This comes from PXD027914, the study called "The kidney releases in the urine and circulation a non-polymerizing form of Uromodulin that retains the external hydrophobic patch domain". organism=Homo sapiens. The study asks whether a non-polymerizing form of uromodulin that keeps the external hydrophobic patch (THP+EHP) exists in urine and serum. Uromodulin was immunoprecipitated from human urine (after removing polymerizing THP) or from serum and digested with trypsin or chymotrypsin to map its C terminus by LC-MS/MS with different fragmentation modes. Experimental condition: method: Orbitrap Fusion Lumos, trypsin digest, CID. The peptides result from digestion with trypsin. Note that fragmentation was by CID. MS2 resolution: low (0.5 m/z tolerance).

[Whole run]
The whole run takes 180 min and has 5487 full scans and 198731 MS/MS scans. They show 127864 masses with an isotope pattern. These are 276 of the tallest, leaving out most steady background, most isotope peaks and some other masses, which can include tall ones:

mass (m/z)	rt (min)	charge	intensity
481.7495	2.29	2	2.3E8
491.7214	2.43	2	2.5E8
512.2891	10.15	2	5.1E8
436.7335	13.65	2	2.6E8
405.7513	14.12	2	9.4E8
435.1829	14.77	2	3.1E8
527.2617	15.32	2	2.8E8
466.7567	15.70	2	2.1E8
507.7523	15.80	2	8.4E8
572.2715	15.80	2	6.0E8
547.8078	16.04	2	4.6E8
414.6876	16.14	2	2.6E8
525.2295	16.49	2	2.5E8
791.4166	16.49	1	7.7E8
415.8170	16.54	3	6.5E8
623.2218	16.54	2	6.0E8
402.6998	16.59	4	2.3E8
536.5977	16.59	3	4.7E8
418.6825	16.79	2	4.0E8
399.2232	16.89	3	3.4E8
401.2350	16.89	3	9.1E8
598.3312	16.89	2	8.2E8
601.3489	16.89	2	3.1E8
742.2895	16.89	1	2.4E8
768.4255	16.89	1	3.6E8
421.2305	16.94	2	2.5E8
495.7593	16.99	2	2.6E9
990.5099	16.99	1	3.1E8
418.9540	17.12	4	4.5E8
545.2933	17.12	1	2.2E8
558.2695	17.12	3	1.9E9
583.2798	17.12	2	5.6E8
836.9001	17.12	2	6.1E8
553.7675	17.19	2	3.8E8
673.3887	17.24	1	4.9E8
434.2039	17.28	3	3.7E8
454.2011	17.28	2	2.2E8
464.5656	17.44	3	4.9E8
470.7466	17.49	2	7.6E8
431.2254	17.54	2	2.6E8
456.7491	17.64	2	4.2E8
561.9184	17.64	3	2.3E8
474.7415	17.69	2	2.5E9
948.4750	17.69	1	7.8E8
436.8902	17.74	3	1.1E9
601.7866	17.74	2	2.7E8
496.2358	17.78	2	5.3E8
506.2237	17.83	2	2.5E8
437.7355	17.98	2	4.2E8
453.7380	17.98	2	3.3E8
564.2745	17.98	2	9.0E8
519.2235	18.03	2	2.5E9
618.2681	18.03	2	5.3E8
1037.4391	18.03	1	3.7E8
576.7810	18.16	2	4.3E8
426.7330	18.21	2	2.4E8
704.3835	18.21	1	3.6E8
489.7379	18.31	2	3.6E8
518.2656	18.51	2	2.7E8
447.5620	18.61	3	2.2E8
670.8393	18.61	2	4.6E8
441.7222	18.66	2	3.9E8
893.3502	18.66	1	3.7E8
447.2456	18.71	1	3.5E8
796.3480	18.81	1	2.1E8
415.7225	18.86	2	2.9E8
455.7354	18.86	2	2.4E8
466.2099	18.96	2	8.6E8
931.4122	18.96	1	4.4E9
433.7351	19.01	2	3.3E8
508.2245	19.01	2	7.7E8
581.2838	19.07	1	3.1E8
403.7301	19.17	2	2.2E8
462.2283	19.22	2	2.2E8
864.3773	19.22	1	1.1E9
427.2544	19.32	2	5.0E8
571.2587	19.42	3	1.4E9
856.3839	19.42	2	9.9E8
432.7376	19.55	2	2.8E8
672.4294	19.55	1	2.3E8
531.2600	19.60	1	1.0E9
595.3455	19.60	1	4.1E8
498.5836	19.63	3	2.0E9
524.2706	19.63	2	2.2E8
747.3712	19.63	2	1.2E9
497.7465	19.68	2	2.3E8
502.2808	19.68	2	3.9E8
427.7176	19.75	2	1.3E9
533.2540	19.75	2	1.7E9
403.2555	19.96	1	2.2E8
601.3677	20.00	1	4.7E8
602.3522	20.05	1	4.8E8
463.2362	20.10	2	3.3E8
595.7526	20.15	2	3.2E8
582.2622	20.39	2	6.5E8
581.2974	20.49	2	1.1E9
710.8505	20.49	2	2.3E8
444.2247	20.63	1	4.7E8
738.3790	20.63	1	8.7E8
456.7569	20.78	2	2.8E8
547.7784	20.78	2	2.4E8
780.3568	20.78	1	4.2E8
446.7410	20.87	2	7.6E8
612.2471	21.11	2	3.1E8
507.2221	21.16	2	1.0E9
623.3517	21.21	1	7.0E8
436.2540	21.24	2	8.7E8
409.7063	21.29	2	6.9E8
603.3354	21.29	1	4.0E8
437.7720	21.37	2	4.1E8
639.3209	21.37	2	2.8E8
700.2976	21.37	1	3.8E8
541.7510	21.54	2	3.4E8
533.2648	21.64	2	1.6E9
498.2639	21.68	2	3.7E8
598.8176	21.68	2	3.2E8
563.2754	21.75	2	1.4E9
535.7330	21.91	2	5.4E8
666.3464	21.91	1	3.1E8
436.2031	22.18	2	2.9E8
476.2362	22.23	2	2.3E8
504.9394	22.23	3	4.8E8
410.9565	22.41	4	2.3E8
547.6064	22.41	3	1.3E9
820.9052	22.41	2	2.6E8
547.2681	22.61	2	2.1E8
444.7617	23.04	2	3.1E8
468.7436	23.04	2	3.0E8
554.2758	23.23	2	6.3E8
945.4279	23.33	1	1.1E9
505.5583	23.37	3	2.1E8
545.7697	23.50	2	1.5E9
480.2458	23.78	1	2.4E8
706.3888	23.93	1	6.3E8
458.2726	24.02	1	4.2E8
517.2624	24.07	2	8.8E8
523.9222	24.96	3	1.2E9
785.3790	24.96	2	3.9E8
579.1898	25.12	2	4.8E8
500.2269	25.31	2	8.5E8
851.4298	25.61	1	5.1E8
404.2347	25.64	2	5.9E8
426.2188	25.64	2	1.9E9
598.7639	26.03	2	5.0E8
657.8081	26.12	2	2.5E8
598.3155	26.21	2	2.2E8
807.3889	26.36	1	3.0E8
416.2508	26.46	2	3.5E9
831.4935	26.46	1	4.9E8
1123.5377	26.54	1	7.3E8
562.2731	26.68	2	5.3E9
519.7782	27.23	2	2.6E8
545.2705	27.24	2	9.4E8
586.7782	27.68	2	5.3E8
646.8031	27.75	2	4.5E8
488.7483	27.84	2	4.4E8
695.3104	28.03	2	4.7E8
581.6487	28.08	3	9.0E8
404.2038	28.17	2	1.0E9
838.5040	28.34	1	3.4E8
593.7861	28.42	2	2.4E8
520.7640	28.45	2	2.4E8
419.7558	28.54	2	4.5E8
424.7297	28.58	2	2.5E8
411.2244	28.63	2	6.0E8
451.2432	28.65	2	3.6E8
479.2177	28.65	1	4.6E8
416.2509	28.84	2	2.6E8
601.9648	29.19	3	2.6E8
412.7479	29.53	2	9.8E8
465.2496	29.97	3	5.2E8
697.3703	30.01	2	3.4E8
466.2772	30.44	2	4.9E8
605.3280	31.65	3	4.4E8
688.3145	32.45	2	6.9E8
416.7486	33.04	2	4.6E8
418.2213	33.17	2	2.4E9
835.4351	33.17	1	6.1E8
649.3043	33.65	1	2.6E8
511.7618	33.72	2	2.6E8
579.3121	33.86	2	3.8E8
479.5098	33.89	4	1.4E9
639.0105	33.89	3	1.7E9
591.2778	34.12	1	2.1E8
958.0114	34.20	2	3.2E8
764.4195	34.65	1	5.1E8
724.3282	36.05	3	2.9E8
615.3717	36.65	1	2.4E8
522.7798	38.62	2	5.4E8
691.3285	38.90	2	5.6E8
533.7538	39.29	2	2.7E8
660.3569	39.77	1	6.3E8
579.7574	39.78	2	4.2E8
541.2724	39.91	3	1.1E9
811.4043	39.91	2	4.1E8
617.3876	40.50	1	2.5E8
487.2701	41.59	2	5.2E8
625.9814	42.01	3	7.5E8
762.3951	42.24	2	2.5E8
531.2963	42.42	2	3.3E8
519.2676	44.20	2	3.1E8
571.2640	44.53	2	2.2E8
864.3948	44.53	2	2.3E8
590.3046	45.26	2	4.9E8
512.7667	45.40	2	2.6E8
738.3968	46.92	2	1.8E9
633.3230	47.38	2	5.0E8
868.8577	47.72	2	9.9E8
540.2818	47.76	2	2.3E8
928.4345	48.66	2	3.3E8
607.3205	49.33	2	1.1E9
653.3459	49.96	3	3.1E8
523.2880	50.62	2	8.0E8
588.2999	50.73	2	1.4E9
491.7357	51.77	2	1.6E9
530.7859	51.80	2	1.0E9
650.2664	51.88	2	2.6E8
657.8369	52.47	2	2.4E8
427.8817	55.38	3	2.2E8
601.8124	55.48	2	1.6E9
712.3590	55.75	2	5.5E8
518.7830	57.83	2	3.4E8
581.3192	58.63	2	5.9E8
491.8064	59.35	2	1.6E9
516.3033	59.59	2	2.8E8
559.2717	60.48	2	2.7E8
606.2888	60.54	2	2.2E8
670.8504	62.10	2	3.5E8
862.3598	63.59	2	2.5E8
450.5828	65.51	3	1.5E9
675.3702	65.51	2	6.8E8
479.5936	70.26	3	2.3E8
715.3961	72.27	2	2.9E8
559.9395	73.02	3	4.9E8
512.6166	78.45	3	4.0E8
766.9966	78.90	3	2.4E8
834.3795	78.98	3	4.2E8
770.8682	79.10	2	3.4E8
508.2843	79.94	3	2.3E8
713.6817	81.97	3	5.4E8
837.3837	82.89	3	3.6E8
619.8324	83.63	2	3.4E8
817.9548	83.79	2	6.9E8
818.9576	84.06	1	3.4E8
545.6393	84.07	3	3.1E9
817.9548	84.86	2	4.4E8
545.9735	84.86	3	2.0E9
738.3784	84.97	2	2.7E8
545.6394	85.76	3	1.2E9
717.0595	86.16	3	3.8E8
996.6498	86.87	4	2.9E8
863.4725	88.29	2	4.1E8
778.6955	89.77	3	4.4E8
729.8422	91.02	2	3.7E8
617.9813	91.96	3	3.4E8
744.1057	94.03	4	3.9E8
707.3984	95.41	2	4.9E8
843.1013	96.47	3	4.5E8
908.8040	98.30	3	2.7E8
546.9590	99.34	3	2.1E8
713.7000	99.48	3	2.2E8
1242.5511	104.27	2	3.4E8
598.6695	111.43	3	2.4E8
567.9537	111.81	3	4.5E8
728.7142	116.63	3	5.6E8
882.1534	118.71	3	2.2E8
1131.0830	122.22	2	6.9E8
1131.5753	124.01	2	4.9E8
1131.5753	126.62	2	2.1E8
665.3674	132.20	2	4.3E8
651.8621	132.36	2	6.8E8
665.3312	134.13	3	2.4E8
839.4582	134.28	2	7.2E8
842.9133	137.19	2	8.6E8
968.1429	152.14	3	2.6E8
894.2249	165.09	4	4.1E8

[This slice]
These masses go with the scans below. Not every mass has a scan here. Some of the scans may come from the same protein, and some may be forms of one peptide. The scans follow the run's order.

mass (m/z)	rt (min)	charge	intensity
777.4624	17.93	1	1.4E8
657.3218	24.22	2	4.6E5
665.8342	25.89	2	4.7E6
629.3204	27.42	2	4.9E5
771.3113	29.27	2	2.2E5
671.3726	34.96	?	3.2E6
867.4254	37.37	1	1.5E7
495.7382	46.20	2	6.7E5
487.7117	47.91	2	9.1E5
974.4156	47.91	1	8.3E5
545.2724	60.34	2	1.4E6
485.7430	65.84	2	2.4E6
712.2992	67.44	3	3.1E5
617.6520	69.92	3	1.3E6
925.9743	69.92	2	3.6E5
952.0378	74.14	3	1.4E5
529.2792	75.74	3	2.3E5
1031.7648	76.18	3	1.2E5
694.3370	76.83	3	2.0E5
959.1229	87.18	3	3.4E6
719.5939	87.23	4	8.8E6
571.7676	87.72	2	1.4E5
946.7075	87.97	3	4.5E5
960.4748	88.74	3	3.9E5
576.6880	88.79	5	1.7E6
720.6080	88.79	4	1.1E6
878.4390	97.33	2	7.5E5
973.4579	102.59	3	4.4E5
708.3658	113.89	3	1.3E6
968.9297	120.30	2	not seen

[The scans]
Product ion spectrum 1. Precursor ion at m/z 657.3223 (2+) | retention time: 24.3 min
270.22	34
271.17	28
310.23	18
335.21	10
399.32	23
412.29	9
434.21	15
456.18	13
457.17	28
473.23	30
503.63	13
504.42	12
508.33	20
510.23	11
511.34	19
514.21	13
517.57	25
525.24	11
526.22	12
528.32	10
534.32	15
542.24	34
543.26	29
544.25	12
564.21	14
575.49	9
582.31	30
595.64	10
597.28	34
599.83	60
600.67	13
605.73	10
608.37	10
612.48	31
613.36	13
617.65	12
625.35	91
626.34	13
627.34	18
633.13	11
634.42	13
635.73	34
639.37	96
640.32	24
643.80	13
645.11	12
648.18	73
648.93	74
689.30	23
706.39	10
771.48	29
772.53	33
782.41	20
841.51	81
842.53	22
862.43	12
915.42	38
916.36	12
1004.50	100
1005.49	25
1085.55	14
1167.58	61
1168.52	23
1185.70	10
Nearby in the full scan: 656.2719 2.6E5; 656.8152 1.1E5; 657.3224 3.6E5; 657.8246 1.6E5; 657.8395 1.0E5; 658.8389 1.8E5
Peak assignments: {"310.23": "y2", "473.23": "y3", "689.30": "y5", "915.42": "y7", "270.22": "b2", "399.32": "b3", "625.35": "b5", "841.51": "b7", "1004.50": "b8", "1167.58": "b9", "608.37": "b5-NH3", "648.18": "precursor-H2O 2+", "626.34": "b5 isotope", "842.53": "b7 isotope", "916.36": "y7 isotope", "1005.49": "b8 isotope", "1168.52": "b9 isotope"}
Proposed peptides:
1. RLEPESEYYK | very high
Source protein: Angiopoietin-related protein 2 (ANGPTL2, Q9UKU9)

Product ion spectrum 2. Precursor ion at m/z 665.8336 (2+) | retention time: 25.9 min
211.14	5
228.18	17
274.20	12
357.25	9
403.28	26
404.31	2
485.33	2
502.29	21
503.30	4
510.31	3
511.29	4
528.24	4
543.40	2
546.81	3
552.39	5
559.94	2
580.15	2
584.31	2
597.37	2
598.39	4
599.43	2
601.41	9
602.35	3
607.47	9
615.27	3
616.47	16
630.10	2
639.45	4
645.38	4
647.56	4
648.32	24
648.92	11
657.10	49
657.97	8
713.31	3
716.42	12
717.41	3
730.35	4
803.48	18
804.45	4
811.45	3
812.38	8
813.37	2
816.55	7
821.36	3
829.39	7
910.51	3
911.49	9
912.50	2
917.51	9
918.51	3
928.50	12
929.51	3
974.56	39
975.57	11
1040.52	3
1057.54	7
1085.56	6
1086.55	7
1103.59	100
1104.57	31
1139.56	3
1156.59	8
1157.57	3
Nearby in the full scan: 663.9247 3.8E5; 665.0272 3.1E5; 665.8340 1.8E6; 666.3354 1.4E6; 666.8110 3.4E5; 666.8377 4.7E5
Peak assignments: {"274.20": "y2", "403.28": "y3", "502.29": "y4", "601.41": "y5", "716.42": "y6", "803.48": "y7", "917.51": "y8", "974.56": "y9", "1103.59": "y10", "552.39": "y10 2+", "616.47": "y11 2+", "228.18": "b2", "357.25": "b3", "528.24": "b5", "615.27": "b6", "730.35": "b7", "829.39": "b8", "928.50": "b9", "1057.54": "b10", "1156.59": "b11", "485.33": "y4-NH3", "584.31": "y5-NH3", "1085.56": "y10-H2O", "1086.55": "y10-NH3", "607.47": "y11-H2O 2+", "211.14": "b2-NH3", "510.31": "b5-H2O", "511.29": "b5-NH3", "597.37": "b6-H2O", "713.31": "b7-NH3", "811.45": "b8-H2O", "812.38": "b8-NH3", "910.51": "b9-H2O", "911.49": "b9-NH3", "1040.52": "b10-NH3", "1139.56": "b11-NH3", "657.10": "precursor-H2O 2+", "404.31": "y3 isotope", "503.30": "y4 isotope", "602.35": "y5 isotope", "717.41": "y6 isotope", "804.45": "y7 isotope", "813.37": "b8-NH3 isotope", "912.50": "b9-NH3 isotope", "918.51": "y8 isotope", "929.51": "b9 isotope", "975.57": "y9 isotope", "1104.57": "y10 isotope", "1157.57": "b11 isotope"}
Proposed peptides:
1. VQEGNSDVVEVR | very high
Source protein: Sushi domain-containing protein 2 (SUSD2, Q9UGT4)

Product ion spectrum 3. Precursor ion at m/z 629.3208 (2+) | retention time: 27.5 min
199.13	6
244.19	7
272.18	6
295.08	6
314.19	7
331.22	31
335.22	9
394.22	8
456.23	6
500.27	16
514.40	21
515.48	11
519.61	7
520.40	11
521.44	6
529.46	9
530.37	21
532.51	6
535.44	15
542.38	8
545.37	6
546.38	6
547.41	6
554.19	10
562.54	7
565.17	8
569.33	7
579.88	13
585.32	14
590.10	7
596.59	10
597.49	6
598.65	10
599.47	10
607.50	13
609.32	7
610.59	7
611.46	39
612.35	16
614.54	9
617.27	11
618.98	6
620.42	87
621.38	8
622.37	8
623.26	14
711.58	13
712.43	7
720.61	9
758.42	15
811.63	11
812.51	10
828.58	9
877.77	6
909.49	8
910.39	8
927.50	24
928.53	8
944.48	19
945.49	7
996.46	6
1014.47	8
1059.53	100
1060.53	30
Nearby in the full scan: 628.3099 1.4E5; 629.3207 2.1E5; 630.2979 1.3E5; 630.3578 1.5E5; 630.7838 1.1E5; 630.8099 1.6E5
Peak assignments: {"244.19": "y2", "331.22": "y3", "758.42": "y7", "944.48": "y9", "1059.53": "y10", "530.37": "y10 2+", "579.88": "y11 2+", "199.13": "b2", "500.27": "b5", "927.50": "b9", "1014.47": "b10", "909.49": "b9-H2O", "996.46": "b10-H2O", "620.42": "precursor-H2O 2+", "928.53": "b9 isotope", "945.49": "y9 isotope", "1060.53": "y10 isotope"}
Proposed peptides:
1. VVDGENELASPK | very high
Source protein: Villin-1 (VIL1, P09327)

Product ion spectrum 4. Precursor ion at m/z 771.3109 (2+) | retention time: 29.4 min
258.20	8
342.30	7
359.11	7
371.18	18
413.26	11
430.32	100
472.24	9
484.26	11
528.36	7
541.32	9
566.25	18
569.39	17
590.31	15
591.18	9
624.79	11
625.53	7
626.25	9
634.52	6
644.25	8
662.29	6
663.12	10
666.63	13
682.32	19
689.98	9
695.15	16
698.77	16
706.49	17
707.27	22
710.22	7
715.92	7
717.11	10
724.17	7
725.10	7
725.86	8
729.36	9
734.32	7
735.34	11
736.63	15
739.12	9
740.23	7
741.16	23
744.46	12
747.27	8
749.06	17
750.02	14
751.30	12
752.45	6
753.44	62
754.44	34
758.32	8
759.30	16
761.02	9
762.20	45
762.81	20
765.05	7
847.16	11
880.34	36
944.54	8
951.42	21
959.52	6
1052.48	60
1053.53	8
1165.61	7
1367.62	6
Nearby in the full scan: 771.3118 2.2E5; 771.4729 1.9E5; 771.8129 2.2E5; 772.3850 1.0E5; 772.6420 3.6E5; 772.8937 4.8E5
Peak assignments: {"566.25": "y4", "695.15": "y5", "880.34": "y7", "951.42": "y8", "1052.48": "y9", "1165.61": "y10", "662.29": "b6", "1367.62": "b12", "258.20": "b2-H2O", "359.11": "b3-H2O", "472.24": "b4-H2O", "644.25": "b6-H2O", "758.32": "b7-H2O", "759.30": "b7-NH3", "959.52": "b9-NH3", "762.20": "precursor-H2O 2+", "1053.53": "y9 isotope"}
Proposed peptides:
1. N[+0.9840]C[+57.0215]TITANAEC[+57.0215]AC[+57.0215]R | high
Source protein: CD27 antigen (CD27, P26842)

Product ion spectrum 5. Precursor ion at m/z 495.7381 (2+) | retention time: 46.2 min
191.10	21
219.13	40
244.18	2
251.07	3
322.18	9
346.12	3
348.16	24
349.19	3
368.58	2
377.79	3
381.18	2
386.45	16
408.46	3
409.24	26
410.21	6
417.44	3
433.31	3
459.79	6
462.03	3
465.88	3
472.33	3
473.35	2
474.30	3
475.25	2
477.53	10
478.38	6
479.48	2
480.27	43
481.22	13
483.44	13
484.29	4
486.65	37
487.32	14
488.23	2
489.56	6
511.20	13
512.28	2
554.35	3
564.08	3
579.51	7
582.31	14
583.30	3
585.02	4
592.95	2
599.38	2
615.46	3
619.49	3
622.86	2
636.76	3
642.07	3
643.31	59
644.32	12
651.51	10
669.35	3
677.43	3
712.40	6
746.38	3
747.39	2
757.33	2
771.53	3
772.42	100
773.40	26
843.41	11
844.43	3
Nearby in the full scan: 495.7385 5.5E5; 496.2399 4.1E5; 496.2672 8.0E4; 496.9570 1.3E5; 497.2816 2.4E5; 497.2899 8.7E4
Peak assignments: {"322.18": "y2", "409.24": "y3", "480.27": "y4", "643.31": "y5", "772.42": "y6", "843.41": "y7", "219.13": "b2", "348.16": "b3", "511.20": "b4", "582.31": "b5", "669.35": "b6", "191.10": "a2", "486.65": "precursor-H2O 2+", "410.21": "y3 isotope", "481.22": "y4 isotope", "512.28": "b4 isotope", "583.30": "b5 isotope", "644.32": "y5 isotope", "773.40": "y6 isotope", "844.43": "y7 isotope"}
Proposed peptides:
1. FAEYASFR | very high
Source protein: Angiopoietin-related protein 2 (ANGPTL2, Q9UKU9)

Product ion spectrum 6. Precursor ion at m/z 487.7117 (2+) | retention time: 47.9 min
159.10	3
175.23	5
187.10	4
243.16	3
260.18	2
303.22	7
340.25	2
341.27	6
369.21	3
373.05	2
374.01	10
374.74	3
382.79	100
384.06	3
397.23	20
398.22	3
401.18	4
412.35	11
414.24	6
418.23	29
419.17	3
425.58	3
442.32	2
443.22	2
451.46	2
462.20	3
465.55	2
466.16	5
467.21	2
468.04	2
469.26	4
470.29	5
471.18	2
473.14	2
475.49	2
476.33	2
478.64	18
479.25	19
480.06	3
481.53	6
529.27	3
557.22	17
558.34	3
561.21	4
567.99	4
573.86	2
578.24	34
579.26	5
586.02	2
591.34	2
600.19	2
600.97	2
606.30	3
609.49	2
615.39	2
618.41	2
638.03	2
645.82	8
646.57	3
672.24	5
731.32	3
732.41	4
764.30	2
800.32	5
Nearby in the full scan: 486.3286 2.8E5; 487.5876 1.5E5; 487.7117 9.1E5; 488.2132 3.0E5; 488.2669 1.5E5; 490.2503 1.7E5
Peak assignments: {"175.23": "y1", "303.22": "y2", "418.23": "y3", "578.24": "y4", "382.79": "y5 2+", "397.23": "b3", "557.22": "b4", "672.24": "b5", "800.32": "b6", "401.18": "y3-NH3", "561.21": "y4-NH3", "369.21": "a3", "529.27": "a4", "478.64": "precursor-H2O 2+", "159.10": "W immonium", "398.22": "b3 isotope", "419.17": "y3 isotope", "558.34": "b4 isotope", "579.26": "y4 isotope"}
Proposed peptides:
1. [-17.0265]-QVWC[+57.0215]DQR | very high
Source protein: Angiopoietin-related protein 2 (ANGPTL2, Q9UKU9)

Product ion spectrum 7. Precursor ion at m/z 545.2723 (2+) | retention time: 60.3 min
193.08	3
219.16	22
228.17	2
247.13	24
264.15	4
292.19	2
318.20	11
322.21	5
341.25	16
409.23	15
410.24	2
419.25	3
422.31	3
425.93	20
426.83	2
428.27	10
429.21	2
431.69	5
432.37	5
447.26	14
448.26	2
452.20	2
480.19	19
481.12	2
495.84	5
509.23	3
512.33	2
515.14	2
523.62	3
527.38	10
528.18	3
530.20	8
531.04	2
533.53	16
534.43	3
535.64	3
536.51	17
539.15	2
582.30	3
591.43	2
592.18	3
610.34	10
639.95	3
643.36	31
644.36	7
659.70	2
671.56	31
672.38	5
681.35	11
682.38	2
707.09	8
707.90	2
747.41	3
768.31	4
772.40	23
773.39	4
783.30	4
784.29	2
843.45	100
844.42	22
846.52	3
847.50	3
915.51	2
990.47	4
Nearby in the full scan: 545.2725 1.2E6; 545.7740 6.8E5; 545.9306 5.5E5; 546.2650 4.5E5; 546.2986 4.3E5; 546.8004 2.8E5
Against scan 5, this peptide measures about 99.07 Da heavier. Shared peaks include that scan's y2, y3, y4, y5, y6 and y7. Shifted by that mass: scan 5's b2 to 318.20 (b3 here), b3 to 447.26 (b4 here), b4 to 610.34 (b5 here), b5 to 681.35 (b6 here), b6 to 768.31 (b7 here).
Peak assignments: {"322.21": "y2", "409.23": "y3", "480.19": "y4", "643.36": "y5", "772.40": "y6", "843.45": "y7", "422.31": "y7 2+", "990.47": "y8", "495.84": "y8 2+", "247.13": "b2", "318.20": "b3", "447.26": "b4", "610.34": "b5", "681.35": "b6", "768.31": "b7", "915.51": "b8", "219.16": "a2", "419.25": "a4", "582.30": "a5", "536.51": "precursor-H2O 2+", "410.24": "y3 isotope", "448.26": "b4 isotope", "481.12": "y4 isotope", "644.36": "y5 isotope", "682.38": "b6 isotope", "773.39": "y6 isotope", "844.42": "y7 isotope"}
Proposed peptides:
1. VFAEYASFR | very high
Source protein: Angiopoietin-related protein 2 (ANGPTL2, Q9UKU9)

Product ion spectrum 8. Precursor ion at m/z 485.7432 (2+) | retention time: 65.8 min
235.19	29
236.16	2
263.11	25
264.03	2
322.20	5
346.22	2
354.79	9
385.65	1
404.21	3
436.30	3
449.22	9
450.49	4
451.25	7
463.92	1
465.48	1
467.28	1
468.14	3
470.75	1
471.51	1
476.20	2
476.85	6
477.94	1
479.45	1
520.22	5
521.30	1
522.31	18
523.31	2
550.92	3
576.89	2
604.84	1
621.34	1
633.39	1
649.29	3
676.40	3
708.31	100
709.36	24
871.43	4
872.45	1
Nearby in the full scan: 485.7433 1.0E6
Peak assignments: {"322.20": "y2", "451.25": "y3", "522.31": "y4", "708.31": "y5", "354.79": "y5 2+", "871.43": "y6", "436.30": "y6 2+", "263.11": "b2", "449.22": "b3", "520.22": "b4", "649.29": "b5", "235.19": "a2", "476.85": "precursor-H2O 2+", "521.30": "b4 isotope", "523.31": "y4 isotope", "709.36": "y5 isotope", "872.45": "y6 isotope"}
Proposed peptides:
1. VYWAEFR | very high
Source protein: Angiopoietin-related protein 2 (ANGPTL2, Q9UKU9) (or a close relative)

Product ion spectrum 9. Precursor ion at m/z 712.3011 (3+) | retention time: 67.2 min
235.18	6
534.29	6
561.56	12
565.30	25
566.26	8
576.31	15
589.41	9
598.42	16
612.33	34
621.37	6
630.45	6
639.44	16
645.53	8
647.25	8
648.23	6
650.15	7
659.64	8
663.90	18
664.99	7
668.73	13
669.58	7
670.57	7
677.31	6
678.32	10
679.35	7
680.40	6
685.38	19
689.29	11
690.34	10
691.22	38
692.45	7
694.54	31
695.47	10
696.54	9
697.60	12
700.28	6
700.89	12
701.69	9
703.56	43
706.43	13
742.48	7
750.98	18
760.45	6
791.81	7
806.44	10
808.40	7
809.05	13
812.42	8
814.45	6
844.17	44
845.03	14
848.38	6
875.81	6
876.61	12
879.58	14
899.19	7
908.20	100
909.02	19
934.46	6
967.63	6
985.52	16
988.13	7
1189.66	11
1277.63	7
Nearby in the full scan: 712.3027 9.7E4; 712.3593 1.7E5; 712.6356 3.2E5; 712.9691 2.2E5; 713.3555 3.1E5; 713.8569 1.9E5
Peak assignments: {"565.30": "y5", "678.32": "y6", "806.44": "y7", "561.56": "y9 2+", "750.98": "y12 2+", "808.40": "y13 2+", "844.17": "y14 2+", "879.58": "y15 2+", "908.20": "y16 2+", "988.13": "y17 2+", "706.43": "precursor-H2O 3+", "566.26": "y5 isotope"}
Proposed peptides:
1. C[+57.0215]C[+57.0215]GAAN[+0.9840]YTDWEKIPSM[+15.9949]SK | high
Source protein: CD63 antigen (CD63, P08962)

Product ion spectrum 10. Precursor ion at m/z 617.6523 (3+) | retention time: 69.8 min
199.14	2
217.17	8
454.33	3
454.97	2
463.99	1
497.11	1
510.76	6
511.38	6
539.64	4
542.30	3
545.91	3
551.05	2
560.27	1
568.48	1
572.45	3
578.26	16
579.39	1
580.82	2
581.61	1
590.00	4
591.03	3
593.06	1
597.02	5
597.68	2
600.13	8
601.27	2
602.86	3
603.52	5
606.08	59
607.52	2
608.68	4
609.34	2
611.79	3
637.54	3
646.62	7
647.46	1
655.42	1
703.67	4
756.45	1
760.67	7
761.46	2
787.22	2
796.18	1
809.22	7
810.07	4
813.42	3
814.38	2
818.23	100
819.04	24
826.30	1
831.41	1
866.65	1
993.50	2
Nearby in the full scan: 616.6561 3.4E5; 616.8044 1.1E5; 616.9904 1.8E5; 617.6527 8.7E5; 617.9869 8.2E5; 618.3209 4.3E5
Peak assignments: {"217.17": "y2", "600.13": "b5", "454.33": "b8 2+", "510.76": "b9 2+", "590.00": "b11 2+", "646.62": "b12 2+", "703.67": "b13 2+", "760.67": "b14 2+", "818.23": "b15 2+", "578.26": "b16 3+", "542.30": "y5-H2O", "813.42": "y8-H2O", "580.82": "b11-H2O 2+", "611.79": "precursor-H2O 3+", "601.27": "b5 isotope", "814.38": "y8-H2O isotope"}
Proposed peptides:
1. FLTHTHGLLGTLNNDPT | very high
Source protein: Sushi domain-containing protein 2 (SUSD2, Q9UGT4)

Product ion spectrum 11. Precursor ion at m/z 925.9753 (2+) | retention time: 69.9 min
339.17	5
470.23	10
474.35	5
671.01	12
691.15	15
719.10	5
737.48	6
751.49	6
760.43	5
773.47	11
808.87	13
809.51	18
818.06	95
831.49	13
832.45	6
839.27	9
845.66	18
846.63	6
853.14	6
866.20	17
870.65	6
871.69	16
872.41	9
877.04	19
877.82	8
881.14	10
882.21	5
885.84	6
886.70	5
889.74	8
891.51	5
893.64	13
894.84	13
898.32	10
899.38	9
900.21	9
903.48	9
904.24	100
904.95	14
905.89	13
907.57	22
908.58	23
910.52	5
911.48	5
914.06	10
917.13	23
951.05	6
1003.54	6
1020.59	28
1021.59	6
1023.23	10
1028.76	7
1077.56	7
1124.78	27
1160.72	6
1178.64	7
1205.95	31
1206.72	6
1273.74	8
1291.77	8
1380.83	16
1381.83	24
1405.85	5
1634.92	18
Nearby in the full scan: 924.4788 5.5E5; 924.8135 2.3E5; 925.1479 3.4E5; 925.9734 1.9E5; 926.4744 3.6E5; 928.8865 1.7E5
Peak assignments: {"831.49": "y8", "737.48": "b6", "907.57": "b8", "1020.59": "b9", "1077.56": "b10", "1178.64": "b11", "1291.77": "b12", "1405.85": "b13", "760.43": "b14 2+", "1634.92": "b15", "818.06": "b15 2+", "1160.72": "b11-H2O", "1273.74": "b12-H2O", "917.13": "precursor-H2O 2+", "832.45": "y8 isotope", "1021.59": "b9 isotope"}
Proposed peptides:
1. FLTHTHGLLGTLNNDPT | very high
Source protein: Sushi domain-containing protein 2 (SUSD2, Q9UGT4)

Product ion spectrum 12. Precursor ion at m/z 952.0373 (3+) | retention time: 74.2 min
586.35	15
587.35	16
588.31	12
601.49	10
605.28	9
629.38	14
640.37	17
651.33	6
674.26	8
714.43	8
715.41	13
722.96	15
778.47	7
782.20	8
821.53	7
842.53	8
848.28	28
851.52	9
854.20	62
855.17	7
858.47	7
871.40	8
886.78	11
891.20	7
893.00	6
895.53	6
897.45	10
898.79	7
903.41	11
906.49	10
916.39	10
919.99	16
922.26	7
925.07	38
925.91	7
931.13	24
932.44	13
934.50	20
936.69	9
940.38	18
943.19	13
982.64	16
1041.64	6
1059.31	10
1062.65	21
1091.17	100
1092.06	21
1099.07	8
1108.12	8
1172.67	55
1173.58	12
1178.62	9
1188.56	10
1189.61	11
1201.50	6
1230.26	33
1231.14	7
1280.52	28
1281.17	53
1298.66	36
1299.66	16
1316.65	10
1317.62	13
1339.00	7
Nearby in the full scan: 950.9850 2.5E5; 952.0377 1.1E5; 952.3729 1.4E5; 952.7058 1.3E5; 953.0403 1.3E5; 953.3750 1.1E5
Peak assignments: {"640.37": "y6", "940.38": "y8", "1041.64": "y9", "1201.50": "y10", "601.49": "y10 2+", "722.96": "y13 2+", "851.52": "y15 2+", "925.07": "y16 2+", "982.64": "y17 2+", "1062.65": "y18 2+", "1091.17": "y19 2+", "1172.67": "y20 2+", "782.20": "y20 3+", "1230.26": "y21 2+", "1280.52": "y22 2+", "854.20": "y22 3+", "674.26": "b5", "891.20": "b7", "1108.12": "b18 2+", "842.53": "y15-H2O 2+", "1099.07": "b18-H2O 2+"}
Proposed peptides:
1. FFTDYGC[+57.0215]DM[+15.9949]EQGSVC[+57.0215]TYHPGAVHC[+57.0215] | very high
Source protein: Sushi domain-containing protein 2 (SUSD2, Q9UGT4)

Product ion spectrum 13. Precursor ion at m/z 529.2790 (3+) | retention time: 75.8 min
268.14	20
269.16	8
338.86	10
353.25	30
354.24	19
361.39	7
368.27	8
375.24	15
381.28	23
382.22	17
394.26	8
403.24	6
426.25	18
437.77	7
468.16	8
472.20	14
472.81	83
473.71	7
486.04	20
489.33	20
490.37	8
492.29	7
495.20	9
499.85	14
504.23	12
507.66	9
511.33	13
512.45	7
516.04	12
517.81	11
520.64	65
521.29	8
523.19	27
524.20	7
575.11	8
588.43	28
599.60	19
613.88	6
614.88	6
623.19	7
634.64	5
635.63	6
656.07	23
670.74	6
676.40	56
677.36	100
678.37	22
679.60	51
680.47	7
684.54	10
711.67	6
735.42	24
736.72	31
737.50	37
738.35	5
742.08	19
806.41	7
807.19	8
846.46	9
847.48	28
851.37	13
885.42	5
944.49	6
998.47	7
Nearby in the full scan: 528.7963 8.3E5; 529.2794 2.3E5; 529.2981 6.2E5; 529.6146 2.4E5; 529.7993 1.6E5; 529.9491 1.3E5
Peak assignments: {"361.39": "y3", "489.33": "y4", "588.43": "y5", "735.42": "y6", "368.27": "y6 2+", "679.60": "y11 2+", "736.72": "y12 2+", "851.37": "b7", "426.25": "b7 2+", "998.47": "b8", "499.85": "b8 2+", "472.20": "y4-NH3"}
Proposed peptides:
1. IDLHQDEFVQTLK | very high
Source protein: Beta-Ala-His dipeptidase (CNDP1, Q96KN2)

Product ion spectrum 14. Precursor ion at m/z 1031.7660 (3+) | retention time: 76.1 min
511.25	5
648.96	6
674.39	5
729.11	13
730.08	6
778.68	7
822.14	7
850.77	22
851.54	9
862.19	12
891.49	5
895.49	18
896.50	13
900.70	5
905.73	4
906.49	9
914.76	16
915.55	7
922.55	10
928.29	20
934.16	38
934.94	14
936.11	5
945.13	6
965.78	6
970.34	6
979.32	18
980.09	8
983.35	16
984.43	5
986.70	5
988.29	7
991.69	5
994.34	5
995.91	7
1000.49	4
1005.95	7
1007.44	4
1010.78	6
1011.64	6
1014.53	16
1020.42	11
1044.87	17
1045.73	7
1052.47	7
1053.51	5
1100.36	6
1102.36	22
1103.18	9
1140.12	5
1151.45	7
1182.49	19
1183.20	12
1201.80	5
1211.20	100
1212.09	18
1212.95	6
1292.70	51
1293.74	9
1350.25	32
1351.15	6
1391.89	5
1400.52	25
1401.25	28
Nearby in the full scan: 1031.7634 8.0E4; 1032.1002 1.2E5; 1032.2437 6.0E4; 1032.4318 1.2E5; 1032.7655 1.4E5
Compared with scan 12, the neutral mass is about 239.19 Da heavier. The peaks in common include scan 12's b5 and b7. Shifted by that mass, divided by the ion's charge: that scan's y16 2+ to 1044.87 (y18 2+ here), y17 2+ to 1102.36 (y19 2+ here), y18 2+ to 1182.49 (y20 2+ here), y22 2+ to 1400.52 (y24 2+ here), y22 3+ to 934.16 (y24 3+ here).
Peak assignments: {"895.49": "y8", "648.96": "y11 2+", "822.14": "y14 2+", "850.77": "y15 2+", "914.76": "y16 2+", "979.32": "y17 2+", "1044.87": "y18 2+", "1102.36": "y19 2+", "1182.49": "y20 2+", "1400.52": "y24 2+", "934.16": "y24 3+", "511.25": "b4", "674.39": "b5", "891.49": "b7", "1014.53": "y9-H2O", "988.29": "b8-H2O", "729.11": "y12 2+ or y19-H2O 3+", "896.50": "y8 isotope"}
Proposed peptides:
1. FFTDYGC[+57.0215]DMEQGSVC[+57.0215]TYHPGAVHC[+57.0215]VR | very high
Source protein: Sushi domain-containing protein 2 (SUSD2, Q9UGT4)

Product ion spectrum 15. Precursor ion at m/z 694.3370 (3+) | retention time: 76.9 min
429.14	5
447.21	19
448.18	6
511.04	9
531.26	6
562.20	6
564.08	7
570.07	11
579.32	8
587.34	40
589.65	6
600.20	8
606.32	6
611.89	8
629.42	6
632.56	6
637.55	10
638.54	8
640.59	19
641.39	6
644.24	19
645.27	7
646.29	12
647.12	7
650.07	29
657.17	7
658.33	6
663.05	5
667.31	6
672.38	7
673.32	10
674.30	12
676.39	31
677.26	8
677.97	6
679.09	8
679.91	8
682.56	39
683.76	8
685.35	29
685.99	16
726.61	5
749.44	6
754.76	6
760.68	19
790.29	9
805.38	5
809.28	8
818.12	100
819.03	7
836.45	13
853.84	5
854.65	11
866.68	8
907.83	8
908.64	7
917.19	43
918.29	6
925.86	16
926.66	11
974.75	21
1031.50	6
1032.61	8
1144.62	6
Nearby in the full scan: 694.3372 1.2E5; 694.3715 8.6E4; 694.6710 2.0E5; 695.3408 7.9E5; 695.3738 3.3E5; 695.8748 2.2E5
Against scan 10, the neutral mass is about 230.05 Da heavier. The peaks in common include scan 10's b5, b9 2+, b12 2+, b14 2+ and b15 2+. Shifted by that mass: that scan's y2 to 447.21 (y4 here).
Peak assignments: {"447.21": "y4", "562.20": "y5", "676.39": "y6", "790.29": "y7", "600.20": "b5", "511.04": "b9 2+", "646.29": "b12 2+", "760.68": "b14 2+", "818.12": "b15 2+", "866.68": "b16 2+", "917.19": "b17 2+", "974.75": "b18 2+", "650.07": "b18 3+", "429.14": "y4-H2O", "637.55": "b12-H2O 2+", "448.18": "y4 isotope", "677.26": "y6 isotope"}
Proposed peptides:
1. FLTHTHGLLGTLNNDPTDD | very high
Source protein: Sushi domain-containing protein 2 (SUSD2, Q9UGT4)

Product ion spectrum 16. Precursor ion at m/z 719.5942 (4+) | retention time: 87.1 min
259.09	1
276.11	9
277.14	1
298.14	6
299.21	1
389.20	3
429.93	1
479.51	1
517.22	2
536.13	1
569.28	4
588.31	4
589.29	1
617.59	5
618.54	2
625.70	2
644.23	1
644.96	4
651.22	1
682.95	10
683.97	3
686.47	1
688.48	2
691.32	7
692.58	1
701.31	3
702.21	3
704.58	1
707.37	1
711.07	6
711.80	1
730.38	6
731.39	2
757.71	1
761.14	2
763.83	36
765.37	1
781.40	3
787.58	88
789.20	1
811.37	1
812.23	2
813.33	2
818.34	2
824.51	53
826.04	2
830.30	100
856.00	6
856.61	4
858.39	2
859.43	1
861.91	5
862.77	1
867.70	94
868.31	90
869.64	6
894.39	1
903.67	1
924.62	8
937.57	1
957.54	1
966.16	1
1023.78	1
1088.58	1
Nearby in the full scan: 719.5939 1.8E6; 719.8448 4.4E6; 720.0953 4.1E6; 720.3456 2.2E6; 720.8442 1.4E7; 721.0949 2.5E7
Peak assignments: {"730.38": "y6", "617.59": "y10 2+", "761.14": "y13 2+", "682.95": "y18 3+", "763.83": "y20 3+", "867.70": "y23 3+", "276.11": "b2", "389.20": "b3", "517.22": "b4", "588.31": "b5", "701.31": "b6", "830.30": "b7", "589.29": "b5 isotope", "731.39": "y6 isotope"}
Proposed peptides:
1. DC[+57.0215]LQALEDGHDTSSIYLVKPENTNR | very high
Source protein: Angiopoietin-related protein 2 (ANGPTL2, Q9UKU9)

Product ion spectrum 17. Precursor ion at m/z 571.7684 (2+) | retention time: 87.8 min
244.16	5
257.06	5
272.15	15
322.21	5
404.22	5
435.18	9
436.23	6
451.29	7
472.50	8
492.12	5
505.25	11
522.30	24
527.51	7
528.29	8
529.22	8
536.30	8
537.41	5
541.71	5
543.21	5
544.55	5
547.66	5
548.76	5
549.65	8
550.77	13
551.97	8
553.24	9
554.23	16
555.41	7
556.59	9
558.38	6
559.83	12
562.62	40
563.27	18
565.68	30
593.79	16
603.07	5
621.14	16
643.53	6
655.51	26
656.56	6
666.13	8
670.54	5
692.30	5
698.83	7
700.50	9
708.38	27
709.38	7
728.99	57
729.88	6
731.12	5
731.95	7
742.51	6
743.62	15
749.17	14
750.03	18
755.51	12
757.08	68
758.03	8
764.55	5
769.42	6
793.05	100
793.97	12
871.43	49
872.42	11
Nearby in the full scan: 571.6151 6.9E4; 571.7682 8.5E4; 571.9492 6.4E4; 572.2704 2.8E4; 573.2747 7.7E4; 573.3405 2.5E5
Compared with scan 8, this peptide measures about 172.05 Da heavier. The peaks in common include that scan's y2, y3, y4, y5 and y6. Moved by the same mass: that scan's b2 to 435.18 (b4 here), b3 to 621.14 (b5 here), b4 to 692.30 (b6 here).
Peak assignments: {"322.21": "y2", "451.29": "y3", "522.30": "y4", "708.38": "y5", "871.43": "y6", "272.15": "b3", "435.18": "b4", "621.14": "b5", "692.30": "b6", "244.16": "a3", "505.25": "y4-NH3 or y8-H2O 2+", "562.62": "precursor-H2O 2+", "709.38": "y5 isotope", "872.42": "y6 isotope"}
Proposed peptides:
1. DGVYWAEFR | very high
Source protein: Angiopoietin-related protein 2 (ANGPTL2, Q9UKU9) (or a close relative)

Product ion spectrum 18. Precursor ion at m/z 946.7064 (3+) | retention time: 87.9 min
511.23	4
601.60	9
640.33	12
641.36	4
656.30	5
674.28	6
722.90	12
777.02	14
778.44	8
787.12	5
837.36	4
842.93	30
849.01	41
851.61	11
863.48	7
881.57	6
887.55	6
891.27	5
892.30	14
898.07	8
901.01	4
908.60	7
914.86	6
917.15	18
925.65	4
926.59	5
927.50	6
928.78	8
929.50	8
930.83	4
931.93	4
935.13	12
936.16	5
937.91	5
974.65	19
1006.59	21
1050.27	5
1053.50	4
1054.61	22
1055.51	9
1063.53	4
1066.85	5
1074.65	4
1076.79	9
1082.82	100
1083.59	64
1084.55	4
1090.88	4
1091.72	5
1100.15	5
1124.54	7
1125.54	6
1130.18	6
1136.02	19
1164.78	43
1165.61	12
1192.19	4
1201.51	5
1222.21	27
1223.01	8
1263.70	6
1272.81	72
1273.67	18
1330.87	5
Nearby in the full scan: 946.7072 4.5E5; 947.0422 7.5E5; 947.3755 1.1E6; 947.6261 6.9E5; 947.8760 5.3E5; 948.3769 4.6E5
Compared with scan 12, this peptide measures about 15.99 Da lighter. The peaks in common include that scan's b5, b7, y6, y10, y10 2+, y13 2+ and y15 2+. Shifted by that mass, divided by the ion's charge: that scan's b18 2+ to 1100.15, y16 2+ to 917.15, y17 2+ to 974.65, y18 2+ to 1054.61, y19 2+ to 1082.82.
Peak assignments: {"640.33": "y6", "1201.51": "y10", "601.60": "y10 2+", "722.90": "y13 2+", "787.12": "y14 2+", "851.61": "y15 2+", "917.15": "y16 2+", "974.65": "y17 2+", "1054.61": "y18 2+", "1082.82": "y19 2+", "1164.78": "y20 2+", "1222.21": "y21 2+", "1272.81": "y22 2+", "849.01": "y22 3+", "898.07": "y23 3+", "511.23": "b4", "674.28": "b5", "891.27": "b7", "1006.59": "b8", "1100.15": "b18 2+", "656.30": "b5-H2O", "641.36": "y6 isotope"}
Proposed peptides:
1. FFTDYGC[+57.0215]DMEQGSVC[+57.0215]TYHPGAVHC[+57.0215] | very high
Source protein: Sushi domain-containing protein 2 (SUSD2, Q9UGT4)

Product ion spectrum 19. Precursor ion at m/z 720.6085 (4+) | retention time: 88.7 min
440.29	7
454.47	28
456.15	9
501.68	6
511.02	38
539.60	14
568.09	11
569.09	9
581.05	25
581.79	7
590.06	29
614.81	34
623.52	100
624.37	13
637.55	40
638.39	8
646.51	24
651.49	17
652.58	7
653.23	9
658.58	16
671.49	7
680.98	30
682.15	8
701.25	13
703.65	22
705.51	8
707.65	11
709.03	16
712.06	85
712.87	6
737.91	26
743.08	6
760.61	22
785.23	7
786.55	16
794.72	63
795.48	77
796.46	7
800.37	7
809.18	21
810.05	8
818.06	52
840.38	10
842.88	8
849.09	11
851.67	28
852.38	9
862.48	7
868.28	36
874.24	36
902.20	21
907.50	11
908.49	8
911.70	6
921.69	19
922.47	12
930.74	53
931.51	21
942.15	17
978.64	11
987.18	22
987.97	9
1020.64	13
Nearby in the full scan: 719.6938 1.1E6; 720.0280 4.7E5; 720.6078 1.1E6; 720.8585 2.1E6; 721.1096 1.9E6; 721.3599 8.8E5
Relative to scan 15, the neutral mass is about 798.42 Da heavier. The peaks in common include that scan's b9 2+, b12 2+, b14 2+ and b15 2+.
Peak assignments: {"456.15": "y4", "623.52": "y11 2+", "680.98": "y12 2+", "737.91": "y13 2+", "851.67": "y15 2+", "902.20": "y16 2+", "930.74": "y17 2+", "987.18": "y18 2+", "658.58": "y18 3+", "911.70": "y25 3+", "907.50": "b8", "454.47": "b8 2+", "1020.64": "b9", "511.02": "b9 2+", "590.06": "b11 2+", "646.51": "b12 2+", "703.65": "b13 2+", "760.61": "b14 2+", "818.06": "b15 2+", "800.37": "y7-NH3", "794.72": "y14 2+ or y22 3+", "908.49": "b8 isotope"}
Proposed peptides:
1. FLTHTHGLLGTLNNDPTDDFTLHSGR | very high
Source protein: Sushi domain-containing protein 2 (SUSD2, Q9UGT4)

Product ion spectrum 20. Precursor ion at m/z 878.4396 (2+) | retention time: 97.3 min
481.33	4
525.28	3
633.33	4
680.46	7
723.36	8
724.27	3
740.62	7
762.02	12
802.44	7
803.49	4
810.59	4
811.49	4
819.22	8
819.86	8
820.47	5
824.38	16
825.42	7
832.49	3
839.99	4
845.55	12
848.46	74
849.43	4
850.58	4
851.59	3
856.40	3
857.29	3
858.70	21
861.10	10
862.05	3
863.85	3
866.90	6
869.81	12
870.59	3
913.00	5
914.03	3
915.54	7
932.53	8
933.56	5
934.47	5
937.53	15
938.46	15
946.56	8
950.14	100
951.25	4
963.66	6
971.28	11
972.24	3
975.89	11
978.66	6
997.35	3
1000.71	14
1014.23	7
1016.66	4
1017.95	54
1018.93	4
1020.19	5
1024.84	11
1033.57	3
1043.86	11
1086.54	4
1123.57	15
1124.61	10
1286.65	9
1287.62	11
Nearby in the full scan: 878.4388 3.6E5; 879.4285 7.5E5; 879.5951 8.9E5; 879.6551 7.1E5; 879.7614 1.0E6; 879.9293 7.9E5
Peak assignments: {"481.33": "y4", "723.36": "y6", "824.38": "y7", "937.53": "y8", "1123.57": "y9", "1286.65": "y10", "633.33": "b5", "932.53": "b7", "1033.57": "b8", "802.44": "b6-NH3", "915.54": "b7-NH3", "724.27": "y6 isotope", "803.49": "b6-NH3 isotope", "825.42": "y7 isotope", "933.56": "b7 isotope", "1124.61": "y9 isotope"}
Proposed peptides:
1. LENIYWLTNQGNYK | high
Source protein: Angiopoietin-related protein 2 (ANGPTL2, Q9UKU9)

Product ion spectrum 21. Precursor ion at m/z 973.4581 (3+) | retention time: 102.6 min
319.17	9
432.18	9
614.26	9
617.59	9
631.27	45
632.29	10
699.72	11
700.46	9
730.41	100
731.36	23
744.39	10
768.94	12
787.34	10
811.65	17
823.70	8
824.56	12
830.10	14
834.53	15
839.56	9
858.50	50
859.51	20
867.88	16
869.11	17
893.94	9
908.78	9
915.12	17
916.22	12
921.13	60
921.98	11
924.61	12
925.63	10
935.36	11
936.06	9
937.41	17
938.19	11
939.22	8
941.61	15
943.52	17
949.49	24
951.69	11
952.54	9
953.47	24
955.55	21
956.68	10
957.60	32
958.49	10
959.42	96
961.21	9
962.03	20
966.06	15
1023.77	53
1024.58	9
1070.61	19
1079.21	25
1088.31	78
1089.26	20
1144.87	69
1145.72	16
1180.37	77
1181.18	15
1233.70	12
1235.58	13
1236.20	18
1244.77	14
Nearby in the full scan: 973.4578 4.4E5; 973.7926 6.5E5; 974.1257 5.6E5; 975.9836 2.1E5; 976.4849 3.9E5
Compared with scan 16, the neutral mass is about 43.00 Da heavier. Shared peaks include that scan's y6 and y10 2+. Shifted by that mass: that scan's b2 to 319.17, b3 to 432.18, b5 to 631.27, b6 to 744.39.
Peak assignments: {"730.41": "y6", "858.50": "y7", "957.60": "y8", "1070.61": "y9", "1233.70": "y10", "617.59": "y10 2+", "811.65": "y14 2+", "869.11": "y15 2+", "966.06": "y17 2+", "1023.77": "y18 2+", "1088.31": "y19 2+", "1144.87": "y20 2+", "1180.37": "y21 2+", "830.10": "y22 3+", "921.13": "y24 3+", "319.17": "b2", "432.18": "b3", "631.27": "b5", "744.39": "b6", "614.26": "b5-NH3", "834.53": "b15-H2O 2+", "632.29": "b5 isotope", "731.36": "y6 isotope", "859.51": "y7 isotope", "958.49": "y8 isotope"}
Proposed peptides:
1. [+43.0058]-DC[+57.0215]LQALEDGHDTSSIYLVKPENTNR | moderate
Source protein: Angiopoietin-related protein 2 (ANGPTL2, Q9UKU9), if the peptide is right

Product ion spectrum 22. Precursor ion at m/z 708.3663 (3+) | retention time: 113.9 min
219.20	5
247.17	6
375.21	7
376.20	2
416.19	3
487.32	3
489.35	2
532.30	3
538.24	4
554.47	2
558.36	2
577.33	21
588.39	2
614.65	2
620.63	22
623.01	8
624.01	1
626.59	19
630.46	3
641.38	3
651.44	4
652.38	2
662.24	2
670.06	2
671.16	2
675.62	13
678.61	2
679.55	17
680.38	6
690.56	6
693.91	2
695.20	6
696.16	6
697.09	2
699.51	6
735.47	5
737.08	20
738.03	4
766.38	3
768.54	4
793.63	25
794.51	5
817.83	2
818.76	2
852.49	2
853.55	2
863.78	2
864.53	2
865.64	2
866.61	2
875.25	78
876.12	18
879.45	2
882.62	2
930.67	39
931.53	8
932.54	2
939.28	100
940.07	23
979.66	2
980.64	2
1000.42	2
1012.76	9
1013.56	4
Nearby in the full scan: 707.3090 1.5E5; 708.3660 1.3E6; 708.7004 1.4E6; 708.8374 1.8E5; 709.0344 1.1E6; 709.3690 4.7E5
Relative to scan 13, the neutral mass is about 537.26 Da heavier. The peaks in common include that scan's y4, y5, y6, y11 2+ and y12 2+. Shifted by that mass, divided by the ion's charge: scan 13's b8 2+ to 768.54 (b12 2+ here).
Peak assignments: {"489.35": "y4", "588.39": "y5", "735.47": "y6", "864.53": "y7", "623.01": "y10 2+", "679.55": "y11 2+", "737.08": "y12 2+", "793.63": "y13 2+", "875.25": "y14 2+", "939.28": "y15 2+", "626.59": "y15 3+", "1012.76": "y16 2+", "675.62": "y16 3+", "247.17": "b2", "375.21": "b3", "538.24": "b4", "651.44": "b5", "766.38": "b6", "630.46": "b10 2+", "768.54": "b12 2+", "219.20": "a2", "376.20": "b3 isotope", "652.38": "b5 isotope"}
Proposed peptides:
1. VFQYIDLHQDEFVQTLK | very high
Source protein: Beta-Ala-His dipeptidase (CNDP1, Q96KN2)

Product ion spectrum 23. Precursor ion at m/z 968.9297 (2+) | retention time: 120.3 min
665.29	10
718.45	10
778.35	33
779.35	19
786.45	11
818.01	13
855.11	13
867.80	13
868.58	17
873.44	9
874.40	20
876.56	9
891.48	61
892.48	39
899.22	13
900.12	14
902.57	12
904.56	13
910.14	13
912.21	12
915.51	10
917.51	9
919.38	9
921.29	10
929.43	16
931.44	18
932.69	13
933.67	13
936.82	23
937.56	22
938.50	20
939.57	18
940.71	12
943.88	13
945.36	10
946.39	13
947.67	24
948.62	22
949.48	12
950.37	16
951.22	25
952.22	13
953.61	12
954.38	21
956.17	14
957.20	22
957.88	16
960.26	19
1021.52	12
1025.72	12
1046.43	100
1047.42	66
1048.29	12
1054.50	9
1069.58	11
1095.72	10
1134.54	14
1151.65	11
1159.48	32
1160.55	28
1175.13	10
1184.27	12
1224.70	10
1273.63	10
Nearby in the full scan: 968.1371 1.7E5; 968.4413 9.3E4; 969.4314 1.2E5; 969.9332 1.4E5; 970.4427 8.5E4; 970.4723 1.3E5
Peak assignments: {"786.45": "y8", "1046.43": "y10", "1159.48": "y11", "665.29": "b5", "778.35": "b6", "891.48": "b7", "1151.65": "b9", "873.44": "b7-H2O", "779.35": "b6 isotope", "892.48": "b7 isotope", "1047.42": "y10 isotope", "1160.55": "y11 isotope"}
Proposed peptides:
1. DFC[+57.0215]LEILPYSGSM[+15.9949]M[+15.9949]GGK | high
Source protein: Sushi domain-containing protein 2 (SUSD2, Q9UGT4)

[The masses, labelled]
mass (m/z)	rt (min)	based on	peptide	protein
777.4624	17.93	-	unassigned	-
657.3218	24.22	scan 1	RLEPESEYYK	ANGPTL2
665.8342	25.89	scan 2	VQEGNSDVVEVR	SUSD2
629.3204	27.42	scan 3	VVDGENELASPK	VIL1
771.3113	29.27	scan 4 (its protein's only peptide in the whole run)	N[+0.9840]C[+57.0215]TITANAEC[+57.0215]AC[+57.0215]R	CD27 (rests on one peptide)
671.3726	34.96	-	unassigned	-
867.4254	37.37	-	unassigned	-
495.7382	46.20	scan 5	FAEYASFR	ANGPTL2
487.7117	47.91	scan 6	[-17.0265]-QVWC[+57.0215]DQR	ANGPTL2
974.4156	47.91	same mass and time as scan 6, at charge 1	[-17.0265]-QVWC[+57.0215]DQR	ANGPTL2
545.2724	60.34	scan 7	VFAEYASFR	ANGPTL2
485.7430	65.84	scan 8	VYWAEFR	ANGPTL2 (or a close relative)
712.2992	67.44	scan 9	C[+57.0215]C[+57.0215]GAAN[+0.9840]YTDWEKIPSM[+15.9949]SK	CD63
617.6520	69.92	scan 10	FLTHTHGLLGTLNNDPT	SUSD2
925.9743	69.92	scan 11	FLTHTHGLLGTLNNDPT	SUSD2
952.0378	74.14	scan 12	FFTDYGC[+57.0215]DM[+15.9949]EQGSVC[+57.0215]TYHPGAVHC[+57.0215]	SUSD2
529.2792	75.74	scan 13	IDLHQDEFVQTLK	CNDP1
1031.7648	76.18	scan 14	FFTDYGC[+57.0215]DMEQGSVC[+57.0215]TYHPGAVHC[+57.0215]VR	SUSD2
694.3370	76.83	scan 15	FLTHTHGLLGTLNNDPTDD	SUSD2
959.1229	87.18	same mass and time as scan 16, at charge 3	DC[+57.0215]LQALEDGHDTSSIYLVKPENTNR	ANGPTL2
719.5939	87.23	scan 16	DC[+57.0215]LQALEDGHDTSSIYLVKPENTNR	ANGPTL2
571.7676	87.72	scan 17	DGVYWAEFR	ANGPTL2 (or a close relative)
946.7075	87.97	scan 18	FFTDYGC[+57.0215]DMEQGSVC[+57.0215]TYHPGAVHC[+57.0215]	SUSD2
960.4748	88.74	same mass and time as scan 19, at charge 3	FLTHTHGLLGTLNNDPTDDFTLHSGR	SUSD2
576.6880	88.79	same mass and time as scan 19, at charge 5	FLTHTHGLLGTLNNDPTDDFTLHSGR	SUSD2
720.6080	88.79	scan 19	FLTHTHGLLGTLNNDPTDDFTLHSGR	SUSD2
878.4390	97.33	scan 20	LENIYWLTNQGNYK	ANGPTL2
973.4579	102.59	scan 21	[+43.0058]-DC[+57.0215]LQALEDGHDTSSIYLVKPENTNR (uncertain)	ANGPTL2, if the peptide is right
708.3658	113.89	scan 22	VFQYIDLHQDEFVQTLK	CNDP1
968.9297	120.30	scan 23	DFC[+57.0215]LEILPYSGSM[+15.9949]M[+15.9949]GGK	SUSD2

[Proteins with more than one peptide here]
- Scans 1, 5, 6, 7, 8, 16, 17 and 20: 8 peptides of Angiopoietin-related protein 2 (ANGPTL2, Q9UKU9). These scans cover residues 277-301, 304-310, 351-364, 377-394 and 464-472 of its 493 residues. 2 of the peptides could also come from a close relative. Scan 21 may belong here too.
- Scans 2, 10, 11, 12, 14, 15, 18, 19 and 23: 7 peptides of Sushi domain-containing protein 2 (SUSD2, Q9UGT4). These scans cover residues 60-76, 327-352, 508-519 and 588-613 of its 822 residues.
- Scans 13 and 22: 2 peptides of Beta-Ala-His dipeptidase (CNDP1, Q96KN2). These scans cover residues 38-54 of its 507 residues.